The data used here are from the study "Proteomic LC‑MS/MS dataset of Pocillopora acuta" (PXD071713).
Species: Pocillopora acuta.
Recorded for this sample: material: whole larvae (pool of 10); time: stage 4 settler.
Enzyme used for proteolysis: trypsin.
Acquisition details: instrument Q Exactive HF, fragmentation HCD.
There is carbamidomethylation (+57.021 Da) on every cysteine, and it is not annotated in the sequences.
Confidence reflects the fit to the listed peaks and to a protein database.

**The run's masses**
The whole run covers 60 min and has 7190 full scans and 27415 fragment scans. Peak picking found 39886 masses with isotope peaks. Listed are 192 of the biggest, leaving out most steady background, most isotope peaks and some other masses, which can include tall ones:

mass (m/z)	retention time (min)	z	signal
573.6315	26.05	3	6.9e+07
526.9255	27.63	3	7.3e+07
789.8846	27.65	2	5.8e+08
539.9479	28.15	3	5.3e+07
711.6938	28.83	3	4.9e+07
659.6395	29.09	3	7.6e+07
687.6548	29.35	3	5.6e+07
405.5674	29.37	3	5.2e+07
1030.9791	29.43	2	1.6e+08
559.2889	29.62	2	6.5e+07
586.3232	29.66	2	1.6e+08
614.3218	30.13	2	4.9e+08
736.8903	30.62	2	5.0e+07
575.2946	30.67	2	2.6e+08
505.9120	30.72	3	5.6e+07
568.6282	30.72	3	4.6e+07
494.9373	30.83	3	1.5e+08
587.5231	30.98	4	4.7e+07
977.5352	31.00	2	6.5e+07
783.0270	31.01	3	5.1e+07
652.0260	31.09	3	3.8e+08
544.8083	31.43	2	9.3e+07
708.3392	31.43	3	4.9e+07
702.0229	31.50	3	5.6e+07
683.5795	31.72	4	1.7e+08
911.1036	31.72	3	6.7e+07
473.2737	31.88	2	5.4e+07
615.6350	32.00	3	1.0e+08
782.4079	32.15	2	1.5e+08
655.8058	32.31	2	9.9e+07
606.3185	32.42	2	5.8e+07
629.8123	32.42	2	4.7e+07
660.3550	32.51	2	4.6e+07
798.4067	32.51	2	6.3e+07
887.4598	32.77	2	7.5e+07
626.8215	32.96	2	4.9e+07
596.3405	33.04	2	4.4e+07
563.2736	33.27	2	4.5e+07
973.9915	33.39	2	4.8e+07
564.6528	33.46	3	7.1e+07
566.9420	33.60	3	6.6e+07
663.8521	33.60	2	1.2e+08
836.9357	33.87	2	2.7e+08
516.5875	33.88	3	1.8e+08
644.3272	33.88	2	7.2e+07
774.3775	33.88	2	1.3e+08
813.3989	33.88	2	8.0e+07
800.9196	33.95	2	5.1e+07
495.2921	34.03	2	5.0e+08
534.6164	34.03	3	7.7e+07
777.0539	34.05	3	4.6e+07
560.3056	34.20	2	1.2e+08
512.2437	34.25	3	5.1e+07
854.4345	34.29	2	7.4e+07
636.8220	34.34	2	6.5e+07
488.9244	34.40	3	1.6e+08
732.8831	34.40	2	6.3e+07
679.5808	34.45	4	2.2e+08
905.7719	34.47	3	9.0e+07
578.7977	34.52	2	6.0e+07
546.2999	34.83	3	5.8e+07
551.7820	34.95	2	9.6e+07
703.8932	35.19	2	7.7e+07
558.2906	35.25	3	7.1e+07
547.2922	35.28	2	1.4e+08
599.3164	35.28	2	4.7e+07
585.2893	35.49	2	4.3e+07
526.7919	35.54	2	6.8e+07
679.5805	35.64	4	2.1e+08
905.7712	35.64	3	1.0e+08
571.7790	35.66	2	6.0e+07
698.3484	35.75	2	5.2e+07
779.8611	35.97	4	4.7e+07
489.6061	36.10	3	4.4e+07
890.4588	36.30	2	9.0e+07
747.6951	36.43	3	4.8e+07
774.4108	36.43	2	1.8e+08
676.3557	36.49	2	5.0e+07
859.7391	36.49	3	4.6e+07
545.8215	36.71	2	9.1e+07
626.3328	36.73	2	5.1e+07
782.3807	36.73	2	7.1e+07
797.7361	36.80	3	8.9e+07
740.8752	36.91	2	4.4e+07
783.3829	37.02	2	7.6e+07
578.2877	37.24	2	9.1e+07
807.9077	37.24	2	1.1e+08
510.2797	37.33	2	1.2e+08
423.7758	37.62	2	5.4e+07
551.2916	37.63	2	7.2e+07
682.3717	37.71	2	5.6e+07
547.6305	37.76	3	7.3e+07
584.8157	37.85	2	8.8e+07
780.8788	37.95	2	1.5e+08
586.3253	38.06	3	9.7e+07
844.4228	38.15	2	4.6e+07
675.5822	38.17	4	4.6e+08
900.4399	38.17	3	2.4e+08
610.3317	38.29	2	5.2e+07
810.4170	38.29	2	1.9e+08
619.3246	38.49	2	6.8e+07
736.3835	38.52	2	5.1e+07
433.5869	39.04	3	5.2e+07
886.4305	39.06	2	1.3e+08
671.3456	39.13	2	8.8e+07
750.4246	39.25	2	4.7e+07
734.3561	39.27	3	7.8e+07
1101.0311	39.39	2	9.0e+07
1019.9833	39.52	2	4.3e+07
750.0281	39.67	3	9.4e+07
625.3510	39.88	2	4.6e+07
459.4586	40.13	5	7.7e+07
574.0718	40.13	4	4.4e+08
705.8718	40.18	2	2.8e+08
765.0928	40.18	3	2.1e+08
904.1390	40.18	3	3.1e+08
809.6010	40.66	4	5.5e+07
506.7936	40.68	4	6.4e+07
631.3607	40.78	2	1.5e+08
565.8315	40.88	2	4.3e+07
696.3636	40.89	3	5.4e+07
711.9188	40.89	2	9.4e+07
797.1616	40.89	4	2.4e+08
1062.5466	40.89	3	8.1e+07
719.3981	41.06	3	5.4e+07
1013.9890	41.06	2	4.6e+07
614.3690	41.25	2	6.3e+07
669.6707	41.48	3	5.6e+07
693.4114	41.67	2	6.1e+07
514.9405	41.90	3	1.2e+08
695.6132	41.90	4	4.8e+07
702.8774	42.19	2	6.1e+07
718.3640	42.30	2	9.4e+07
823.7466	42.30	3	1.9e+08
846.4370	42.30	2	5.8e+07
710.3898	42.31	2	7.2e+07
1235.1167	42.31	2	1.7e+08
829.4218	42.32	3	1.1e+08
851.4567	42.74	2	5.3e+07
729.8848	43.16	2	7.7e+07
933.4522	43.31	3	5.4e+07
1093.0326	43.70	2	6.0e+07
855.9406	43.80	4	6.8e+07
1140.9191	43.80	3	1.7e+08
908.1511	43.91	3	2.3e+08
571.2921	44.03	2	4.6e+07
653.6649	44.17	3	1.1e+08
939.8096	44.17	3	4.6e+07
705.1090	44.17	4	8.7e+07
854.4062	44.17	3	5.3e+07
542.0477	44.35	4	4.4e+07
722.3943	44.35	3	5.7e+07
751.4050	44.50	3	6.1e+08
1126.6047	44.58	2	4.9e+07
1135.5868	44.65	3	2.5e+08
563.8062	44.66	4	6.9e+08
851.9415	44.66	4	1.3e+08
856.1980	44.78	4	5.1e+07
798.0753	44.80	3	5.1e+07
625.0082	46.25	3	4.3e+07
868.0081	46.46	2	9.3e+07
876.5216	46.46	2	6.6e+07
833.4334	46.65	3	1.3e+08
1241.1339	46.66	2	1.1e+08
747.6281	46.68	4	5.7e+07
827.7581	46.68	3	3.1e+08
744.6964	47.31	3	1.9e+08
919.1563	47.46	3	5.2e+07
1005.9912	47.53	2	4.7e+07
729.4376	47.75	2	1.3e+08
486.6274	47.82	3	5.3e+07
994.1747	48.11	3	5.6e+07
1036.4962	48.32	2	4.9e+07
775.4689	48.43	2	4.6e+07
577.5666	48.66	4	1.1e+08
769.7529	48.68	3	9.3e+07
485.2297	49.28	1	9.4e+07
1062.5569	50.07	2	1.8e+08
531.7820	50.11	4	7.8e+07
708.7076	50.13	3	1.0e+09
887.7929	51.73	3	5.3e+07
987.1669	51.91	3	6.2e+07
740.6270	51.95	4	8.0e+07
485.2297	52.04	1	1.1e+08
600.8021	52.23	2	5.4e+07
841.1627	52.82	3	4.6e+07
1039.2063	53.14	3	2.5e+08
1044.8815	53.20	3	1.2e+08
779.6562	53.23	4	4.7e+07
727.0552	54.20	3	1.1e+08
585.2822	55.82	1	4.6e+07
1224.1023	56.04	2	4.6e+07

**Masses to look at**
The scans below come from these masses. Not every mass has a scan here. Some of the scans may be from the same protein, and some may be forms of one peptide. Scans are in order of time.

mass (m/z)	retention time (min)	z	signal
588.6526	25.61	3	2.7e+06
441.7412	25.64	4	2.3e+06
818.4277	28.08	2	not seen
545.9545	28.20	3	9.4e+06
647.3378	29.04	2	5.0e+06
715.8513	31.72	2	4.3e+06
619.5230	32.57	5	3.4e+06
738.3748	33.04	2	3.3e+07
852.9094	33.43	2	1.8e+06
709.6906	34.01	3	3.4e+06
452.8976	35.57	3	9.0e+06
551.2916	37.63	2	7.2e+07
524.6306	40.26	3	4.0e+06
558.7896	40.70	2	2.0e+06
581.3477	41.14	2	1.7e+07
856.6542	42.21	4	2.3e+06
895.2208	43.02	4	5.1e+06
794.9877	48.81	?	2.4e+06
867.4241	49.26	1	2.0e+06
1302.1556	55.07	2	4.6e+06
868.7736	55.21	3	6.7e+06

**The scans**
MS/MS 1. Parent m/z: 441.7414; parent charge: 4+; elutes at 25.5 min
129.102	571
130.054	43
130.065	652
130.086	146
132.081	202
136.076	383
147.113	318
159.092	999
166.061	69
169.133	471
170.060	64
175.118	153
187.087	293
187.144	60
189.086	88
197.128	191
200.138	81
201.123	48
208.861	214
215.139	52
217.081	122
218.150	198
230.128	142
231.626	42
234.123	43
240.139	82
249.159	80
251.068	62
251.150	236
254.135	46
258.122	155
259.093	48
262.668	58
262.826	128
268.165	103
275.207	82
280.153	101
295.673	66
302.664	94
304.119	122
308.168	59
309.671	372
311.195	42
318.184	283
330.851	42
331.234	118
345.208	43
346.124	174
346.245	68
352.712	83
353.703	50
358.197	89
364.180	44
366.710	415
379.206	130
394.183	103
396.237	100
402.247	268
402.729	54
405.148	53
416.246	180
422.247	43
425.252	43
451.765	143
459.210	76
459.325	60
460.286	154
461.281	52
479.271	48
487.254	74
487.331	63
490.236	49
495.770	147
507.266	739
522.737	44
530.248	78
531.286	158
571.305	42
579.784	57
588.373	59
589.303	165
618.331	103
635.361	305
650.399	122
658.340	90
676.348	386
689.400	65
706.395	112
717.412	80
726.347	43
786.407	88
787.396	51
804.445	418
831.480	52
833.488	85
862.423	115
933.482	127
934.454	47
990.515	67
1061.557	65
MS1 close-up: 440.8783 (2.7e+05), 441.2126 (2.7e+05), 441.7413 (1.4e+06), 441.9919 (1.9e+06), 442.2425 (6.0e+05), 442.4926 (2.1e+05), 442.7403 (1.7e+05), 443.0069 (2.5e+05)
Explained peaks:
147.113	y(1) +K
218.150	y(2) +A
331.234	y(3) +L
676.348	y(6) +SEE
862.423	y(7) +W
635.361	b(6)
318.184	b(6)(2+)
366.710	b(7)(2+) +P
831.480	b(8) +V
416.246	b(8)(2+)
451.765	b(9)(2+) +A
129.102	y(1)-H2O
130.086	y(1)-NH3
200.138	y(2)-H2O
201.123	y(2)-NH3
571.305	y(5)-H2O
658.340	y(6)-H2O
618.331	b(6)-NH3
309.671	b(6)-NH3(2+)
358.197	b(7)-NH3(2+)
268.165	int. PVA
346.124	int. SEE
379.206	int. IHGA
394.183	int. HGAQ
459.210	int. SEEL
159.092	imm W
Leading candidate: KIHGAQPVAWSEELAK (firm)
Protein: Peptidase S1 domain-containing protein (PMEA_00009776, A0AAU9WR14, Pocillopora meandrina)

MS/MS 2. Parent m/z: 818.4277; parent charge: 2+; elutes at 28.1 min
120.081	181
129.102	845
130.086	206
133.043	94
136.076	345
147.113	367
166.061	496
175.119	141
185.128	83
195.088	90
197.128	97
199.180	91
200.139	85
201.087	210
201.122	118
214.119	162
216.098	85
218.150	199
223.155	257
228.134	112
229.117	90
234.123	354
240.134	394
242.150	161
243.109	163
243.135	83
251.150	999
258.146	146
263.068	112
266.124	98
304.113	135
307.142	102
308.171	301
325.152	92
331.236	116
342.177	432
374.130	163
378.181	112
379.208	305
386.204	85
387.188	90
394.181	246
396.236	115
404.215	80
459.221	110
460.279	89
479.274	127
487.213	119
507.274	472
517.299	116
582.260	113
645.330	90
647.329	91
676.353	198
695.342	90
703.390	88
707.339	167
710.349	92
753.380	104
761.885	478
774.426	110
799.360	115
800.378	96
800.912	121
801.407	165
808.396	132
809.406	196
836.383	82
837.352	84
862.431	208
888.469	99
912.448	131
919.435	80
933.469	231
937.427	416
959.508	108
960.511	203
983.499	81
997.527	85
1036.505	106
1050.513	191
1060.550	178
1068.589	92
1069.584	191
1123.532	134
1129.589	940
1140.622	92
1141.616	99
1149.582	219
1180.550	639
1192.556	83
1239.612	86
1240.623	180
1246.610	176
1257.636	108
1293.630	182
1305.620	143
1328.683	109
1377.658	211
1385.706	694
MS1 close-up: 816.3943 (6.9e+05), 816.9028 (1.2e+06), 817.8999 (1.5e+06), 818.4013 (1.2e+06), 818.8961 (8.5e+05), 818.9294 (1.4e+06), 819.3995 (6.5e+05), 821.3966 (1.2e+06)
Compared with scan 1, this peptide measures about 128.10 Da lighter. Recurring here: scan 1's y(1), y(2), y(3), y(6) and y(7). Moved by the same mass: scan 1's b(8) to 703.390 (b(7) here).
Explained peaks:
147.113	y(1) +K
218.150	y(2) +A
331.236	y(3) +L
460.279	y(4) +E
676.353	y(6) +SE
862.431	y(7) +W
933.469	y(8) +A
1129.589	y(10) +PV
1257.636	y(11) +Q
1328.683	y(12) +A
1385.706	y(13) +G
761.885	y(14)(2+) +H
251.150	b(2) +IH
308.171	b(3) +G
379.208	b(4) +A
703.390	b(7) +QPV
774.426	b(8) +A
960.511	b(9) +W
1305.620	b(12) +SEE
129.102	y(1)-H2O
130.086	y(1)-NH3
200.139	y(2)-H2O
201.122	y(2)-NH3
1240.623	y(11)-NH3
753.380	y(14)-NH3(2+)
223.155	a(2)
266.124	int. HGA
394.181	int. HGAQ
Leading candidate: IHGAQPVAWSEELAK (firm)
Protein: Peptidase S1 domain-containing protein (PMEA_00009776, A0AAU9WR14, Pocillopora meandrina)
Looks chimeric with: VNQIGSVTESIEACK, 2+, precursor 817.90. Ions: b(2) 214.119, y(2) 307.142, b(3) 342.177, y(3) 378.181, y(6) 707.339, y(7) 836.383, y(8) 937.427, y(9) 1036.505, y(10) 1123.532, y(11) 1180.550, y(12) 1293.630

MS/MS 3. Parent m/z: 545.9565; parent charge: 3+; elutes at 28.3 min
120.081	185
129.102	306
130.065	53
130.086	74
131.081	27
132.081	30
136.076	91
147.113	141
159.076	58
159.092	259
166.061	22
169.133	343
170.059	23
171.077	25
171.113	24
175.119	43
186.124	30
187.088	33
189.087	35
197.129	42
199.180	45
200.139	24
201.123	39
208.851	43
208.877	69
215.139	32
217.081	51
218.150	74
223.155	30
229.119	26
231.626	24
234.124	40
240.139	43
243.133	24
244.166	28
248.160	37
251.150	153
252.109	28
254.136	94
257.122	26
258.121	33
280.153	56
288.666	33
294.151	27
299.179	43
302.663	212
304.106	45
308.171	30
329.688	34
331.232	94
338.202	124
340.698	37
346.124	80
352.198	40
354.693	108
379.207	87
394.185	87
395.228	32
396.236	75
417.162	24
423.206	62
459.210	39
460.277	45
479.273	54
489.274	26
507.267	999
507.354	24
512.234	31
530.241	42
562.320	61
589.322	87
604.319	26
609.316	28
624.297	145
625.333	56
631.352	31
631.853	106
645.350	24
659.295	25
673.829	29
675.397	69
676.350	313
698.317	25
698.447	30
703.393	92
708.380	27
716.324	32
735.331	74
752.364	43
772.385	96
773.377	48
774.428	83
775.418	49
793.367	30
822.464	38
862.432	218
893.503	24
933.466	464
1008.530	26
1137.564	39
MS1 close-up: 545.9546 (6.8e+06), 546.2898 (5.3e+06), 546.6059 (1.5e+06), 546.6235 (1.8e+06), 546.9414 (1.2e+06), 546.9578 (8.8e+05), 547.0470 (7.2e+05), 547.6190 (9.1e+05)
The same neutral mass as scan 2, at another charge and at about the same time. The peaks in common include scan 2's b(8), y(1), y(2), y(3), y(4), y(6), y(7) and y(8).
Explained peaks:
147.113	y(1) +K
218.150	y(2) +A
331.232	y(3) +L
460.277	y(4) +E
589.322	y(5) +E
676.350	y(6) +S
862.432	y(7) +W
933.466	y(8) +A
251.150	b(2) +IH
308.171	b(3) +G
379.207	b(4) +A
507.267	b(5) +Q
254.136	b(5)(2+)
604.319	b(6) +P
302.663	b(6)(2+)
703.393	b(7) +V
352.198	b(7)(2+)
774.428	b(8) +A
129.102	y(1)-H2O
130.086	y(1)-NH3
200.139	y(2)-H2O
201.123	y(2)-NH3
423.206	y(7)-NH3(2+)
294.151	b(6)-NH3(2+)
223.155	a(2)
479.273	a(5)
675.397	a(7)
169.133	int. PV-CO
171.113	int. VA
189.087	int. SE-CO
197.129	int. PV
215.139	int. EL-CO
217.081	int. SE
243.133	int. EL
257.122	int. GAQ
258.121	int. AW
346.124	int. SEE
394.185	int. HGAQ
459.210	int. SEEL
159.092	imm W
Leading candidate: IHGAQPVAWSEELAK (firm)
Protein: Peptidase S1 domain-containing protein (PMEA_00009776, A0AAU9WR14, Pocillopora meandrina)

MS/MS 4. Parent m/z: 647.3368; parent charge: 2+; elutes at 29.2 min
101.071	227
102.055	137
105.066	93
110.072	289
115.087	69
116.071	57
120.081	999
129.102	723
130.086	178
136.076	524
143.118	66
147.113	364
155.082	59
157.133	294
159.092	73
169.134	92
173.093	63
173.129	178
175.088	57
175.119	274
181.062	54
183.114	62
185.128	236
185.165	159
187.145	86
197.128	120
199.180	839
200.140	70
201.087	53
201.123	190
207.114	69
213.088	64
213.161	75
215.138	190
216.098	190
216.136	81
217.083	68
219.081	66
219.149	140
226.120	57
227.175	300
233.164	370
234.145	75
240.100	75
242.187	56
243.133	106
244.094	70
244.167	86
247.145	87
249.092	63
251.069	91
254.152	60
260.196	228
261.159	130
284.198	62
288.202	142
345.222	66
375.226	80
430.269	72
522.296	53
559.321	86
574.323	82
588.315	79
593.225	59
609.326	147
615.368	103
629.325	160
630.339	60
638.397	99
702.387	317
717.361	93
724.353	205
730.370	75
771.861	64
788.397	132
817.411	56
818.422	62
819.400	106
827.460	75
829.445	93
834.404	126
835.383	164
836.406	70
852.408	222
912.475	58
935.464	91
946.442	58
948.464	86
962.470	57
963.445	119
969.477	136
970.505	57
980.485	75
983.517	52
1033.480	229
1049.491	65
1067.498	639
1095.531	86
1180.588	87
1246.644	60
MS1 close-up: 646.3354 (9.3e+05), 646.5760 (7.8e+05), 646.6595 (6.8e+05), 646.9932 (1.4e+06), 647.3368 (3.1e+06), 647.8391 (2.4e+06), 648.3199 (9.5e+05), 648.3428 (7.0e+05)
Explained peaks:
147.113	y(1) +K
260.196	y(2) +L
375.226	y(3) +D
522.296	y(4) +F
609.326	y(5) +S
724.353	y(6) +D
852.408	y(7) +Q
980.485	y(8) +Q
1067.498	y(9) +S
1180.588	y(10) +L
227.175	b(2) +LL
129.102	y(1)-H2O
130.086	y(1)-NH3
242.187	y(2)-H2O
834.404	y(7)-H2O
835.383	y(7)-NH3
962.470	y(8)-H2O
963.445	y(8)-NH3
1049.491	y(9)-H2O
199.180	a(2)
101.071	imm Q
120.081	imm F
Leading candidate: LLSQQDSFDLK (firm)
Protein: Calnexin (pdam_00007231, A0A3M6US49, Pocillopora damicornis)

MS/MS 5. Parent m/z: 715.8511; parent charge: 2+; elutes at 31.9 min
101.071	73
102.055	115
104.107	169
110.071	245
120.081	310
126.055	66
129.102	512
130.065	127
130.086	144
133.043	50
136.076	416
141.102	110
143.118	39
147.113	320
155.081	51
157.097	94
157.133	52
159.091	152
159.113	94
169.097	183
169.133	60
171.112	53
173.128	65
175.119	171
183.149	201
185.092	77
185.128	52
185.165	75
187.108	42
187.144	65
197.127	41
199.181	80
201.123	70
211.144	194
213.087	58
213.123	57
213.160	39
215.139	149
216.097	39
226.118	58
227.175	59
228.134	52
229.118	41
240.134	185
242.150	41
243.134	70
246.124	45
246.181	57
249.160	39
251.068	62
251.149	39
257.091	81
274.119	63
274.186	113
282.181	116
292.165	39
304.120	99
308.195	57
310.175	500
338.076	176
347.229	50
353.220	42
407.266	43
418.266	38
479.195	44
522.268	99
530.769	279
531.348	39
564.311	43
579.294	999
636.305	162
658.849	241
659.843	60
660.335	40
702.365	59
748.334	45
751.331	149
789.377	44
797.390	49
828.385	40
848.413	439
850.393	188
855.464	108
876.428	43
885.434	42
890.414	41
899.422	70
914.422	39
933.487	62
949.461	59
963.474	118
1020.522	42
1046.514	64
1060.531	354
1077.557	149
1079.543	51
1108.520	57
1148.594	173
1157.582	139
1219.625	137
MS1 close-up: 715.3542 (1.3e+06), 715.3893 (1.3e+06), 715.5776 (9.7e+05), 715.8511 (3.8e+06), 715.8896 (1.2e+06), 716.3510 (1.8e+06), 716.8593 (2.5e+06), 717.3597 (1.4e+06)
Explained peaks:
147.113	y(1) +K
310.175	y(2) +Y
636.305	y(5) +NPD
751.331	y(6) +D
850.393	y(7) +V
963.474	y(8) +L
1060.531	y(9) +P
530.769	y(9)(2+)
1157.582	y(10) +P
579.294	y(10)(2+)
274.119	b(2) +WS
129.102	y(1)-H2O
130.086	y(1)-NH3
292.165	y(2)-H2O
246.124	a(2)
308.195	int. PPL
407.266	int. PPLV
136.076	imm Y
159.091	imm W
Leading candidate: WSPPLVDNPDYK (firm)
Protein: Calnexin (pdam_00007231, A0A3M6US49, Pocillopora damicornis)

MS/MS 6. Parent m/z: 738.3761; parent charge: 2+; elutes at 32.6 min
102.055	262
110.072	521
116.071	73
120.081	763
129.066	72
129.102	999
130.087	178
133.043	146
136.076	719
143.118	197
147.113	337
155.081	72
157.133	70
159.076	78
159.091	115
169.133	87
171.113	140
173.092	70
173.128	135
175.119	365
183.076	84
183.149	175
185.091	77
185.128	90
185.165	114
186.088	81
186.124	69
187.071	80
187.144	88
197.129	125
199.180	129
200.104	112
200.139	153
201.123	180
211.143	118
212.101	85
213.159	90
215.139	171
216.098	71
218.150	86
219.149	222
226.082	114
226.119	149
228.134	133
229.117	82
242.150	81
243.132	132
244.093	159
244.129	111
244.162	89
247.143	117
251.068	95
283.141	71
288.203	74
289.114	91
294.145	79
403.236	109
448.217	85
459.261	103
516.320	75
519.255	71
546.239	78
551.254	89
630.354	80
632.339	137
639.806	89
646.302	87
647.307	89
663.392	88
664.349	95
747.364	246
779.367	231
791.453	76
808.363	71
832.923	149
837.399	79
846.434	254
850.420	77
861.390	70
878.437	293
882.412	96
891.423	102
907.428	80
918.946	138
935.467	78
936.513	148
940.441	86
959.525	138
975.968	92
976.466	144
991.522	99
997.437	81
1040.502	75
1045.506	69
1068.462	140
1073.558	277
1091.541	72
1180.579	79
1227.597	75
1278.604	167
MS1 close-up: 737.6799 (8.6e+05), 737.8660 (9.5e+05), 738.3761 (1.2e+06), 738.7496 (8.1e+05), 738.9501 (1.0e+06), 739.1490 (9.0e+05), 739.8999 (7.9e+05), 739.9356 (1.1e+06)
Explained peaks:
175.119	y(1) +R
448.217	y(4) +GSE
519.255	y(5) +A
632.339	y(6) +L
747.364	y(7) +D
846.434	y(8) +V
959.525	y(9) +L
1073.558	y(10) +N
289.114	b(3) +SSN
102.055	imm E
Leading candidate: SSNINLVDLAGSER isolated at M+1 (good)
Protein: Kinesin-like protein 6 (pdam_00004805, A0A3M6U938, Pocillopora damicornis)

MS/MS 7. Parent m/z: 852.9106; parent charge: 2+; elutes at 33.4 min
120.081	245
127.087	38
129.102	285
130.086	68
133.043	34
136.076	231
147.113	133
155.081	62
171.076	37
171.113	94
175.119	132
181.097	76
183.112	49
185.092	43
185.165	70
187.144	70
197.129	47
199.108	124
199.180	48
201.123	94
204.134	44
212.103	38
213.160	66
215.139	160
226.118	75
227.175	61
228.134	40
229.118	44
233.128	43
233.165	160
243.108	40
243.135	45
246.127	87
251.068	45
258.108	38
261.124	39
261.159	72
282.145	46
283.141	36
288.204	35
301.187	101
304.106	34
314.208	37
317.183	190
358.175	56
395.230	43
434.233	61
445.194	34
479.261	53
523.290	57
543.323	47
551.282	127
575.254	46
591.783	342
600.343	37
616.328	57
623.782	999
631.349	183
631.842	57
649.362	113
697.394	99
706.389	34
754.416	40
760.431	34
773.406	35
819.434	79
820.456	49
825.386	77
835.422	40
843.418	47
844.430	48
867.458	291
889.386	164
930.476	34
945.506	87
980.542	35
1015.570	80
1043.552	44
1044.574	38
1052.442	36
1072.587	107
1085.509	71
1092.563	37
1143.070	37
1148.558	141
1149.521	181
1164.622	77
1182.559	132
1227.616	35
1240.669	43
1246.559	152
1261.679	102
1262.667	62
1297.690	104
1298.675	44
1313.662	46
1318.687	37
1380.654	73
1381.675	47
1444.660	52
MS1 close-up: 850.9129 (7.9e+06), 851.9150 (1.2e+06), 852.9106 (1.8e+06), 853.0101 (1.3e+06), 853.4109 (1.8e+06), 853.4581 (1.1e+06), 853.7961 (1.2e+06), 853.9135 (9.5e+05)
Explained peaks:
175.119	y(1) +R
889.386	y(7)
445.194	y(7)(2+)
1052.442	y(8) +Y
1149.521	y(9) +P
575.254	y(9)(2+)
1246.559	y(10) +P
623.782	y(10)(2+)
1444.660	y(12) +PT
261.159	b(2) +FI
825.386	y(7)-CH4SO
1085.509	y(9)-CH4SO
1182.559	y(10)-CH4SO
591.783	y(10)-CH4SO(2+)
1380.654	y(12)-CH4SO
233.165	a(2)
358.175	int. PPY
120.081	imm F
136.076	imm Y
Leading candidate: FIPTPPYPSYM(ox)YGR (fair)
Protein: dihydropyrimidinase (pdam_00006951, A0A3M6U9J9, Pocillopora damicornis), if the peptide is right

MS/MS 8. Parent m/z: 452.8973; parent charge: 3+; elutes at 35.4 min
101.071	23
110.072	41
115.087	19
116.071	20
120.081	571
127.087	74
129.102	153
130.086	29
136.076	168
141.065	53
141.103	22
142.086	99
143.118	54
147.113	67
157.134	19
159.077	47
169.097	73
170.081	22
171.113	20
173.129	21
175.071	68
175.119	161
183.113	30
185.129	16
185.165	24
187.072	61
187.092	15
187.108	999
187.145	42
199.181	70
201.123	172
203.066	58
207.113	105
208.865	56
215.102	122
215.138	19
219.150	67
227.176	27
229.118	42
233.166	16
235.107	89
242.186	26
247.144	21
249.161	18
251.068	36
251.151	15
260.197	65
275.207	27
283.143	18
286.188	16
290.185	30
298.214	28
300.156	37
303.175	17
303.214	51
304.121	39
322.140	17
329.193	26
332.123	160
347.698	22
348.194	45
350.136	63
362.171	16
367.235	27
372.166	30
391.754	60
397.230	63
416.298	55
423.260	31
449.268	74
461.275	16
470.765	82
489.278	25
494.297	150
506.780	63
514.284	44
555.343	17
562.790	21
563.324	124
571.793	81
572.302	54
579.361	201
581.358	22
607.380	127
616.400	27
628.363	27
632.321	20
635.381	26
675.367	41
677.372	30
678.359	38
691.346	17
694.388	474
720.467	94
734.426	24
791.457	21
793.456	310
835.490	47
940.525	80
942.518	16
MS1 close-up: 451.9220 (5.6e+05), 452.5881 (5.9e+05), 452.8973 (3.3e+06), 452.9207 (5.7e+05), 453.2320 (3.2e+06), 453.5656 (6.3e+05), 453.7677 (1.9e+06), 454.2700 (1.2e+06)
Explained peaks:
175.119	y(1) +R
303.214	y(2) +K
416.298	y(3) +L
579.361	y(4) +Y
290.185	y(4)(2+)
694.388	y(5) +D
347.698	y(5)(2+)
793.456	y(6) +V
397.230	y(6)(2+)
940.525	y(7) +F
470.765	y(7)(2+)
514.284	y(8)(2+) +S
571.793	y(9)(2+) +D
215.102	b(2) +DV
286.188	y(2)-NH3
562.790	y(9)-H2O(2+)
187.108	a(2)
175.071	int. DS-CO
203.066	int. DS
207.113	int. SF-CO
219.150	int. FV-CO
235.107	int. SF
242.186	int. LK
247.144	int. FV
332.123	int. DSF-H2O
350.136	int. DSF
362.171	int. FVD
120.081	imm F
136.076	imm Y
Leading candidate: DVDSFVDYLKR (fair)

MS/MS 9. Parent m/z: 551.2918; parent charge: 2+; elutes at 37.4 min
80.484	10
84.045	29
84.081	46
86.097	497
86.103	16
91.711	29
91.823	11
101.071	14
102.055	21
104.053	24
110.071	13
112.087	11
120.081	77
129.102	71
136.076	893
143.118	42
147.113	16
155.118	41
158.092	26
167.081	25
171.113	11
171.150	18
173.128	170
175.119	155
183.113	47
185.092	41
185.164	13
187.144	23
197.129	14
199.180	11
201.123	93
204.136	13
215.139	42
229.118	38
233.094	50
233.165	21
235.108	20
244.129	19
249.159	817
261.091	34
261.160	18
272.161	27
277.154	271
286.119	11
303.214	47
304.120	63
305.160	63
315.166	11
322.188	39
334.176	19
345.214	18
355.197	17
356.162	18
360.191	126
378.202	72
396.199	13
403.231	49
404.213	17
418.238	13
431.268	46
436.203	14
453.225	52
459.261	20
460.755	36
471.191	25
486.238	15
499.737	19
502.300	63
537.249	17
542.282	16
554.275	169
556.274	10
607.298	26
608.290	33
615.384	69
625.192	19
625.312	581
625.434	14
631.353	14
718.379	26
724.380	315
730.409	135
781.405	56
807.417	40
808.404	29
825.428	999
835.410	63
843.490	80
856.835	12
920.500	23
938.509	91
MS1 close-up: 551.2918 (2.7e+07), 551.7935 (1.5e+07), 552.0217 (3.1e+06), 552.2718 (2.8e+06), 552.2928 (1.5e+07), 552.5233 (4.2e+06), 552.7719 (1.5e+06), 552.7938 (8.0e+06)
Explained peaks:
175.119	y(1) +R
322.188	y(2) +F
453.225	y(3) +M
554.275	y(4) +T
625.312	y(5) +A
724.380	y(6) +V
825.428	y(7) +T
938.509	y(8) +L
277.154	b(2) +YL
378.202	b(3) +T
158.092	y(1)-NH3
305.160	y(2)-NH3
436.203	y(3)-NH3
537.249	y(4)-NH3
607.298	y(5)-H2O
608.290	y(5)-NH3
807.417	y(7)-H2O
808.404	y(7)-NH3
404.213	y(7)-H2O(2+)
920.500	y(8)-H2O
460.755	y(8)-H2O(2+)
360.191	b(3)-H2O
459.261	b(4)-H2O
249.159	a(2)
542.282	p-H2O(2+)
143.118	int. VA-CO
171.113	int. VA
173.128	int. TV-CO
183.113	int. TV-H2O
187.144	int. LT-CO
197.129	int. LT-H2O
201.123	int. TV
215.139	int. LT
233.094	int. TM
272.161	int. TVA
86.097	imm L/I
104.053	imm M
112.087	imm R-NH3
120.081	imm F
136.076	imm Y
Leading candidate: YLTVATMFR (fair)

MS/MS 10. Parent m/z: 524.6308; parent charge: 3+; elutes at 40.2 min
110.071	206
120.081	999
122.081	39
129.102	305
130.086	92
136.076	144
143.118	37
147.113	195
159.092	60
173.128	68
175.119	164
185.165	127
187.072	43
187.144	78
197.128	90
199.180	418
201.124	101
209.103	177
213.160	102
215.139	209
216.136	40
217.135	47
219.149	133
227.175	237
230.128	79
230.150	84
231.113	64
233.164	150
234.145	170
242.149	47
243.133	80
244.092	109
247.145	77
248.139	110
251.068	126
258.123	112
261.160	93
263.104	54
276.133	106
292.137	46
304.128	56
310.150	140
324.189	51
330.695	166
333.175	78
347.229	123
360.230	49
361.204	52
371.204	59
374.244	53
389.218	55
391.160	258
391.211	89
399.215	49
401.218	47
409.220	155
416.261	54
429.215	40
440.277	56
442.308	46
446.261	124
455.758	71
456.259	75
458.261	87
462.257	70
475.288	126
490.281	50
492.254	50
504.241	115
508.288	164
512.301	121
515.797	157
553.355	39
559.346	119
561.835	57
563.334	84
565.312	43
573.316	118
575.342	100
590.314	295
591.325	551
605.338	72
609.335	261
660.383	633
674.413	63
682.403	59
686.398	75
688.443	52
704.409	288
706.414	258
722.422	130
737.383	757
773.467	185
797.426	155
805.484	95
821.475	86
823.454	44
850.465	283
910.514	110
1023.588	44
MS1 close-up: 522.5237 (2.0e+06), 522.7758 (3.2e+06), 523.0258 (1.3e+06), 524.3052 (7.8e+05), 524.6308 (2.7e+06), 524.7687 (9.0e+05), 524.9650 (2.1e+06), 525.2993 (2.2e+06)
Explained peaks:
147.113	y(1) +K
234.145	y(2) +S
347.229	y(3) +I
475.288	y(4) +Q
590.314	y(5) +D
737.383	y(6) +F
850.465	y(7) +I
209.103	b(2) +AH
310.150	b(3) +T
409.220	b(4) +V
508.288	b(5) +V
609.335	b(6) +T
722.422	b(7) +I
129.102	y(1)-H2O
130.086	y(1)-NH3
216.136	y(2)-H2O
458.261	y(4)-NH3
292.137	b(3)-H2O
391.211	b(4)-H2O
490.281	b(5)-H2O
591.325	b(6)-H2O
704.409	b(7)-H2O
173.128	int. TV-CO
187.144	int. TI-CO
197.128	int. TI-H2O
199.180	int. II-CO
201.124	int. TV
215.139	int. TI
227.175	int. II
233.164	int. IF-CO
242.149	int. QI
244.092	int. DQ
261.160	int. IF
263.104	int. FD
374.244	int. IIF
391.160	int. FDQ
504.241	int. IFDQ
110.071	imm H
120.081	imm F
Leading candidate: AHTVVTIIFDQISK (firm)
Protein: Kinesin-like protein 6 (pdam_00004805, A0A3M6U938, Pocillopora damicornis)
Looks chimeric with: QFLPFLQR, 2+, precursor 524.80. Ions: y(1) 175.119, b(2) 276.133, b(3) 389.218, y(3) 416.261, y(4) 563.334, y(5) 660.383, y(6) 773.467

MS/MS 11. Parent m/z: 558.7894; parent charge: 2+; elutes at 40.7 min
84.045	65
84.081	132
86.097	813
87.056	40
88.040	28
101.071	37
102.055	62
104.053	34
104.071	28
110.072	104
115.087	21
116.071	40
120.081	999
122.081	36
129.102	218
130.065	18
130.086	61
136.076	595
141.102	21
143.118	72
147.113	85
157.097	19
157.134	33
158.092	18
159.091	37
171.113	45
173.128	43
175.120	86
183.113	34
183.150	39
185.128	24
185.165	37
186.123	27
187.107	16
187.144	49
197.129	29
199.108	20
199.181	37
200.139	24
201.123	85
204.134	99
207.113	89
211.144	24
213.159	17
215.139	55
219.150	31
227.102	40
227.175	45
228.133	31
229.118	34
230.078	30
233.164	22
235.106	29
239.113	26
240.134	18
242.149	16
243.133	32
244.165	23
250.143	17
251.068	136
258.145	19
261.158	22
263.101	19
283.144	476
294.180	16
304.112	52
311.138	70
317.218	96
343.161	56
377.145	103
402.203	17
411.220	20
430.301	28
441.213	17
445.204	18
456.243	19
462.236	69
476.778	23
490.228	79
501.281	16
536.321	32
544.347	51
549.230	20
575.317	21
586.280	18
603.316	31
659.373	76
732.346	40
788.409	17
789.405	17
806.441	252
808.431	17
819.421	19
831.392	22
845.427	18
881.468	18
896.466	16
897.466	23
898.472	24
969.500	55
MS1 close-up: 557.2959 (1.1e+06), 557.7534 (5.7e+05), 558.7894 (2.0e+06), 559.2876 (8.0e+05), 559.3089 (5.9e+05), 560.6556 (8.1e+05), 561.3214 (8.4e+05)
Explained peaks:
147.113	y(1) +K
204.134	y(2) +G
317.218	y(3) +L
430.301	y(4) +L
544.347	y(5) +N
659.373	y(6) +D
806.441	y(7) +F
969.500	y(8) +Y
311.138	b(2) +FY
129.102	y(1)-H2O
130.086	y(1)-NH3
186.123	y(2)-H2O
187.107	y(2)-NH3
283.144	a(2)
143.118	int. LG-CO
171.113	int. LG
199.181	int. LL-CO
200.139	int. NL-CO
227.175	int. LL
228.133	int. NL
230.078	int. DN
235.106	int. FD-CO
263.101	int. FD
343.161	int. DNL
377.145	int. FDN
456.243	int. DNLL
490.228	int. FDNL
84.081	imm K-NH3
86.097	imm L/I
87.056	imm N
88.040	imm D
120.081	imm F
136.076	imm Y
Leading candidate: FYFDNLLGK (firm)
Protein: calcium/calmodulin-dependent protein kinase (pdam_00001059, A0A3M6V245, Pocillopora damicornis)

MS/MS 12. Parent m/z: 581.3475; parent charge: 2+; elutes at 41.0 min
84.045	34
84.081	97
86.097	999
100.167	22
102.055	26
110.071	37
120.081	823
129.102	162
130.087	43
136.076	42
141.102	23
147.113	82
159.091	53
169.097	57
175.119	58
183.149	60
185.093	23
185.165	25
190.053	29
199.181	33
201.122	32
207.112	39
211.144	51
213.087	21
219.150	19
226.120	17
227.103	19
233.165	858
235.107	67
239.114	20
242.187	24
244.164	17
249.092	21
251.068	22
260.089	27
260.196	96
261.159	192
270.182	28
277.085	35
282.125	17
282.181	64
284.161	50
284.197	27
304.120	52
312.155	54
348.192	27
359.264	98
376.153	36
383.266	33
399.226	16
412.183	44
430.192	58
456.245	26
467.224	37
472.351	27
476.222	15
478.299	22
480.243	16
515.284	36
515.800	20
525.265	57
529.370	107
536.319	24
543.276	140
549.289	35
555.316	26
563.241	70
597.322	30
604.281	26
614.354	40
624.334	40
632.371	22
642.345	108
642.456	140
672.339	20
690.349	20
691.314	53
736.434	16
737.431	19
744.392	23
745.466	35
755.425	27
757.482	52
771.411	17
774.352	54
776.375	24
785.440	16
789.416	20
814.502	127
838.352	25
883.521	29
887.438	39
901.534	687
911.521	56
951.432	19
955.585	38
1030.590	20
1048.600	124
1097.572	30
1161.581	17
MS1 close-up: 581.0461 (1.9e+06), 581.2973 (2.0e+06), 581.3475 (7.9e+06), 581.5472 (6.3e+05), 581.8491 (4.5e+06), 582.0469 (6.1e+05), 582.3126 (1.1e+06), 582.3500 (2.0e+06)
Explained peaks:
147.113	y(1) +K
260.196	y(2) +L
359.264	y(3) +V
472.351	y(4) +L
529.370	y(5) +G
642.456	y(6) +L
757.482	y(7) +D
814.502	y(8) +G
901.534	y(9) +S
1048.600	y(10) +F
261.159	b(2) +LF
348.192	b(3) +S
690.349	b(7)
129.102	y(1)-H2O
130.087	y(1)-NH3
242.187	y(2)-H2O
883.521	y(9)-H2O
1030.590	y(10)-H2O
515.800	y(10)-H2O(2+)
672.339	b(7)-H2O
233.165	a(2)
207.112	int. FS-CO
235.107	int. FS
260.089	int. SGD
270.182	int. GLV
284.197	int. LGL
383.266	int. LGLV
399.226	int. DLGL
84.081	imm K-NH3
86.097	imm L/I
120.081	imm F
Leading candidate: LFSGDLGLVLK (firm)
Protein: Calnexin (pdam_00007231, A0A3M6US49, Pocillopora damicornis)
Looks chimeric with: M(ox)EVPALIKDFPLLM(ox)SHYER, 4+, precursor 581.05. Ions: y(1) 175.119, b(2) 277.085, b(3) 376.153, y(3) 467.224, y(4) 604.281, y(5) 691.314, y(6) 838.352, y(7) 951.432

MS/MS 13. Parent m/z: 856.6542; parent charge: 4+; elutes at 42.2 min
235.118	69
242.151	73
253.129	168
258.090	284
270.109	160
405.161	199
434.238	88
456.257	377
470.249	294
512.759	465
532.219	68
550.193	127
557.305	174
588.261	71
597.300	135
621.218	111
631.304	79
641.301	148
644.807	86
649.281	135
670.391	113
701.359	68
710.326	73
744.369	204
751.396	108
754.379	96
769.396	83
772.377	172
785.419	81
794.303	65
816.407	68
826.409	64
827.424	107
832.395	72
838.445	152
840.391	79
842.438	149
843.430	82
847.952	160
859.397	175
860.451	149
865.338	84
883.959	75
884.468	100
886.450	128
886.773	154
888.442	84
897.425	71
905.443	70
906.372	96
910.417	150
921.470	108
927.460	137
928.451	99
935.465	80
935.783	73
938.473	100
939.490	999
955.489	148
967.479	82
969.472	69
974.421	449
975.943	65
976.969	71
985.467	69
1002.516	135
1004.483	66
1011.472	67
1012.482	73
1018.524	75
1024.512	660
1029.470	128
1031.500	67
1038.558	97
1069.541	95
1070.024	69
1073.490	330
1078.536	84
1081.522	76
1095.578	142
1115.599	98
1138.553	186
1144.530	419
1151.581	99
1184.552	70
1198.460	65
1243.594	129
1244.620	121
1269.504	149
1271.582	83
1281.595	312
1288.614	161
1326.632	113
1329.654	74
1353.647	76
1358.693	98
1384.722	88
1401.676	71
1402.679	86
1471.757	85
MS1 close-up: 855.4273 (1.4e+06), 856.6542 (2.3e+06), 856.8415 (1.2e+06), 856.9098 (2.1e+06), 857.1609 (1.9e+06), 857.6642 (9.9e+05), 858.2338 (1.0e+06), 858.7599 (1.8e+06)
Explained peaks:
434.238	y(4)
597.300	y(5) +Y
744.369	y(6) +F
859.397	y(7) +D
974.421	y(8) +D
1073.490	y(9) +V
1144.530	y(10) +A
1243.594	y(11) +V
1401.676	y(13) +GT
816.407	b(15)(2+)
938.473	b(17)(2+) +PF
1326.632	y(12)-H2O
1031.500	b(19)-H2O(2+)
1402.679	y(13) M+1
Leading candidate: LVMPGGIDTHTHMQLPFM(ox)GTVAVDDFYTGTR (fair) or LVMPGGIDTHTHM(ox)QLPFMGTVAVDDFYTGTR (speculative)
The peaks do not settle the modification site.
Protein: dihydropyrimidinase (pdam_00006951, A0A3M6U9J9, Pocillopora damicornis)

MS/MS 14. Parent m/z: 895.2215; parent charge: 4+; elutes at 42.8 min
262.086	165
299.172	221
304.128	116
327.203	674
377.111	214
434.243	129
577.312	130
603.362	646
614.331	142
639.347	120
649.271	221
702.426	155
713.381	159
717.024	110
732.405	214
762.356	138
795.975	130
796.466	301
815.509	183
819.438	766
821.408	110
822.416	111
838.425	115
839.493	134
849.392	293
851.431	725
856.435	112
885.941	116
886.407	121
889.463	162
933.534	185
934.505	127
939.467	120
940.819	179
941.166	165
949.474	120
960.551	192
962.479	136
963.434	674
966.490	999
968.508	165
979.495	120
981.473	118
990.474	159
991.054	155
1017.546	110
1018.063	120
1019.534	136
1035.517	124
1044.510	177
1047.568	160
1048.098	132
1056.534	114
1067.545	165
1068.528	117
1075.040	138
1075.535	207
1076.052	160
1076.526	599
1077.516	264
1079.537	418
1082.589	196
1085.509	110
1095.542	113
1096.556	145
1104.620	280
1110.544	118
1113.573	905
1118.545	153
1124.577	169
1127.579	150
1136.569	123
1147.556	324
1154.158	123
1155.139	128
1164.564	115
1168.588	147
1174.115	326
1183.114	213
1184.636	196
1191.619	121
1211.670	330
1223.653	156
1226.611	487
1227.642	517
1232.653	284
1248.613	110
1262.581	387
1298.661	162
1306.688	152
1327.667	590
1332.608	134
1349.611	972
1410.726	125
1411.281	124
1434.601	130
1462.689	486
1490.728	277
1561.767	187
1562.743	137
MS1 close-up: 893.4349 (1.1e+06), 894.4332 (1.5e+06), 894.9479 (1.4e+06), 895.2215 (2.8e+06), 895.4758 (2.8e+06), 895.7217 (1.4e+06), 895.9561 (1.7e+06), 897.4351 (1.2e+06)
Explained peaks:
603.362	y(5)
732.405	y(6) +E
819.438	y(7) +S
966.490	y(8) +F
1113.573	y(9) +F
796.466	b(7)
795.975	b(14)(2+)
839.493	b(15)(2+) +S
960.551	b(17)(2+) +LE
1183.114	b(21)(2+)
1232.653	b(22)(2+) +V
949.474	y(8)-NH3
1095.542	y(9)-H2O
1096.556	y(9)-NH3
1174.115	b(21)-H2O(2+)
1223.653	b(22)-H2O(2+)
Leading candidate: KKAPEIEPYKPPVISLENEDSVFFSEPFAIR isolated at M+1 (fair) or KKAPEIEPYKPPVISLEN(deam)EDSVFFSEPFAIR (speculative)
Either deamidation, or the instrument picked a heavier isotope.
Protein: Calnexin (pdam_00007231, A0A3M6US49, Pocillopora damicornis)

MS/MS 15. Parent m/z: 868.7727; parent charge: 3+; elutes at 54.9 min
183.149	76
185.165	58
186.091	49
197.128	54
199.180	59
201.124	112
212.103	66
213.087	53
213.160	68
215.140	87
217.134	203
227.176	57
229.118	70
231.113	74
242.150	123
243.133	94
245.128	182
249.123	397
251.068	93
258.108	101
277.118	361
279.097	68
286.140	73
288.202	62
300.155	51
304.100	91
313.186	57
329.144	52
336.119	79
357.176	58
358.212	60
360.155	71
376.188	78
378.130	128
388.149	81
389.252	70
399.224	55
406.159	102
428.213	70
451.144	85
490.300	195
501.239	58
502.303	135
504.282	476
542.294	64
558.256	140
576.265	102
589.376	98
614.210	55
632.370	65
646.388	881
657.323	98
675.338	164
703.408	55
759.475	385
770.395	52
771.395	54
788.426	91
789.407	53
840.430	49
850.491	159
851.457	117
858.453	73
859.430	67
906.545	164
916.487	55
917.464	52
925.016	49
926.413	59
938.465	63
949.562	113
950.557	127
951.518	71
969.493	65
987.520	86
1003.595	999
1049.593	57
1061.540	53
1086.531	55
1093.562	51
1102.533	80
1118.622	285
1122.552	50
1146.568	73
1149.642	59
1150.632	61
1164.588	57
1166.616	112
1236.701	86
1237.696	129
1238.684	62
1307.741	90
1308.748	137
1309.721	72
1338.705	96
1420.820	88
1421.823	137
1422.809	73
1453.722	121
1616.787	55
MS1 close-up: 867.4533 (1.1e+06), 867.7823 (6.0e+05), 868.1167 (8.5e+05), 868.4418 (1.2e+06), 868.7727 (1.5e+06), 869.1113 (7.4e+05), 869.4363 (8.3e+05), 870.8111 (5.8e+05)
Explained peaks:
288.202	y(2) +LR
389.252	y(3) +T
490.300	y(4) +T
589.376	y(5) +V
646.388	y(6) +G
759.475	y(7) +L
906.545	y(8) +F
1003.595	y(9) +P
502.303	y(9)(2+)
1118.622	y(10) +D
1338.705	y(12) +GY
1453.722	y(13) +D
1616.787	y(14) +Y
277.118	b(2) +EF
406.159	b(3) +E
576.265	b(5) +LG
675.338	b(6) +V
788.426	b(7) +L
916.487	b(8) +Q
987.520	b(9) +A
388.149	b(3)-H2O
501.239	b(4)-H2O
558.256	b(5)-H2O
657.323	b(6)-H2O
770.395	b(7)-H2O
969.493	b(9)-H2O
249.123	a(2)
185.165	int. VL-CO
197.128	int. TL-H2O
201.124	int. VT
213.087	int. DP
213.160	int. VL
215.140	int. TL
217.134	int. PF-CO
242.150	int. LQ
243.133	int. EL
245.128	int. PF
279.097	int. YD
300.155	int. ELG
313.186	int. LQA
336.119	int. YDG
358.212	int. PFL
360.155	int. DPF
399.224	int. ELGV
451.144	int. DGYD
771.395	b(7)-H2O M+1
Leading candidate: EFELGVLQAYDGYDPFLGVTTLR isolated at M+1 (firm)
Protein: SEA domain-containing protein (pdam_00016631, A0A3M6TFQ3, Pocillopora damicornis)

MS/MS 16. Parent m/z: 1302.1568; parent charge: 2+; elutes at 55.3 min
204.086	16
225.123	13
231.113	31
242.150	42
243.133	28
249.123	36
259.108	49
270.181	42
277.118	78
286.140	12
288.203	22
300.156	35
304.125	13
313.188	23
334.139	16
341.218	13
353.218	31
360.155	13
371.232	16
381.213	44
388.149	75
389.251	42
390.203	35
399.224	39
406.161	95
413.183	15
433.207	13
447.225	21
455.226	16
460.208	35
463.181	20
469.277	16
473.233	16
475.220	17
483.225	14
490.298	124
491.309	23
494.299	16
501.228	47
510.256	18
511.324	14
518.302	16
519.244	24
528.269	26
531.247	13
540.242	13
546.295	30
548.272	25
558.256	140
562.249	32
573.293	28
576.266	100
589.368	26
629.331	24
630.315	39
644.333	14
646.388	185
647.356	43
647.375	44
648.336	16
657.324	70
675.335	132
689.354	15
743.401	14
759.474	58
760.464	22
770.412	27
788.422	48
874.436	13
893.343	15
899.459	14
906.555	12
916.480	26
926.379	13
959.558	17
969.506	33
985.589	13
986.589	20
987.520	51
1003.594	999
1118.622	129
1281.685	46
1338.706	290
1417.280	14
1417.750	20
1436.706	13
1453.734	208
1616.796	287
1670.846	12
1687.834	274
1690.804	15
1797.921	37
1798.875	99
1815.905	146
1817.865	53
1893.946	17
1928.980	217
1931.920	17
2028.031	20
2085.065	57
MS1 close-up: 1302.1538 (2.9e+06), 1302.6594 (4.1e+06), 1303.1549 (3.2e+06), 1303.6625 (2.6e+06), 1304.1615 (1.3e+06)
Explained peaks:
288.203	y(2) +LR
389.251	y(3) +T
490.298	y(4) +T
589.368	y(5) +V
646.388	y(6) +G
759.474	y(7) +L
1003.594	y(9) +PF
1118.622	y(10) +D
1281.685	y(11) +Y
1338.706	y(12) +G
1453.734	y(13) +D
1616.796	y(14) +Y
1687.834	y(15) +A
1815.905	y(16) +Q
1928.980	y(17) +L
2028.031	y(18) +V
2085.065	y(19) +G
277.118	b(2) +EF
406.161	b(3) +E
519.244	b(4) +L
576.266	b(5) +G
675.335	b(6) +V
788.422	b(7) +L
916.480	b(8) +Q
987.520	b(9) +A
985.589	y(9)-H2O
1436.706	y(13)-NH3
1798.875	y(16)-NH3
259.108	b(2)-H2O
388.149	b(3)-H2O
558.256	b(5)-H2O
657.324	b(6)-H2O
770.412	b(7)-H2O
899.459	b(8)-NH3
969.506	b(9)-H2O
249.123	a(2)
548.272	a(5)
225.123	int. EL-H2O
242.150	int. LQ
243.133	int. EL
270.181	int. LGV
300.156	int. ELG
313.188	int. LQA
341.218	int. VLQ
360.155	int. DPF
371.232	int. LGVT
390.203	int. FEL
399.224	int. ELGV
447.225	int. FELG
Leading candidate: EFELGVLQAYDGYDPFLGVTTLR (firm)
Protein: SEA domain-containing protein (pdam_00016631, A0A3M6TFQ3, Pocillopora damicornis)

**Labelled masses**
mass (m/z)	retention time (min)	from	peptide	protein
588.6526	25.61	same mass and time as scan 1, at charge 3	KIHGAQPVAWSEELAK	Peptidase S1 domain-containing protein (A0AAU9WR14)
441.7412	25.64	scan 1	KIHGAQPVAWSEELAK	Peptidase S1 domain-containing protein (A0AAU9WR14)
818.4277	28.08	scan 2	IHGAQPVAWSEELAK	Peptidase S1 domain-containing protein (A0AAU9WR14)
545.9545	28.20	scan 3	IHGAQPVAWSEELAK	Peptidase S1 domain-containing protein (A0AAU9WR14)
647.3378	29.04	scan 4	LLSQQDSFDLK	Calnexin (A0A3M6US49)
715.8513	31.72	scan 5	WSPPLVDNPDYK	Calnexin (A0A3M6US49)
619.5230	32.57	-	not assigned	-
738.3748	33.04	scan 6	SSNINLVDLAGSER isolated at M+1	Kinesin-like protein 6 (A0A3M6U938)
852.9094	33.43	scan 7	FIPTPPYPSYM(ox)YGR (uncertain)	dihydropyrimidinase (A0A3M6U9J9), if the peptide is right
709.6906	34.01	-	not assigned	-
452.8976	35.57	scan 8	DVDSFVDYLKR (uncertain)	-
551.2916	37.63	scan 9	YLTVATMFR (uncertain)	-
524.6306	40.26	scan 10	AHTVVTIIFDQISK	Kinesin-like protein 6 (A0A3M6U938)
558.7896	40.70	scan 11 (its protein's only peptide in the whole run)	FYFDNLLGK	calcium/calmodulin-dependent protein kinase (A0A3M6V245) (rests on one peptide)
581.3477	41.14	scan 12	LFSGDLGLVLK	Calnexin (A0A3M6US49)
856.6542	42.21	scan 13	LVMPGGIDTHTHMQLPFM(ox)GTVAVDDFYTGTR (site uncertain)	dihydropyrimidinase (A0A3M6U9J9)
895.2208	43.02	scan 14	KKAPEIEPYKPPVISLENEDSVFFSEPFAIR isolated at M+1 (uncertain)	Calnexin (A0A3M6US49)
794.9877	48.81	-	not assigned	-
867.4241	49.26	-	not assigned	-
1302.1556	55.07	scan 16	EFELGVLQAYDGYDPFLGVTTLR	SEA domain-containing protein (A0A3M6TFQ3)
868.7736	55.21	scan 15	EFELGVLQAYDGYDPFLGVTTLR isolated at M+1	SEA domain-containing protein (A0A3M6TFQ3)

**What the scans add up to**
- Scans 1, 2 and 3: 2 peptides of Peptidase S1 domain-containing protein (PMEA_00009776, A0AAU9WR14, Pocillopora meandrina). These scans cover residues 472-487 of its 893 residues.
- Scans 4, 5, 12 and 14: 4 peptides of Calnexin (pdam_00007231, A0A3M6US49, Pocillopora damicornis). These scans cover residues 31-61, 98-108, 119-129 and 290-301 of its 493 residues.
- Scans 6 and 10: 2 peptides of Kinesin-like protein 6 (pdam_00004805, A0A3M6U938, Pocillopora damicornis). These scans cover residues 225-238 and 248-261 of its 960 residues.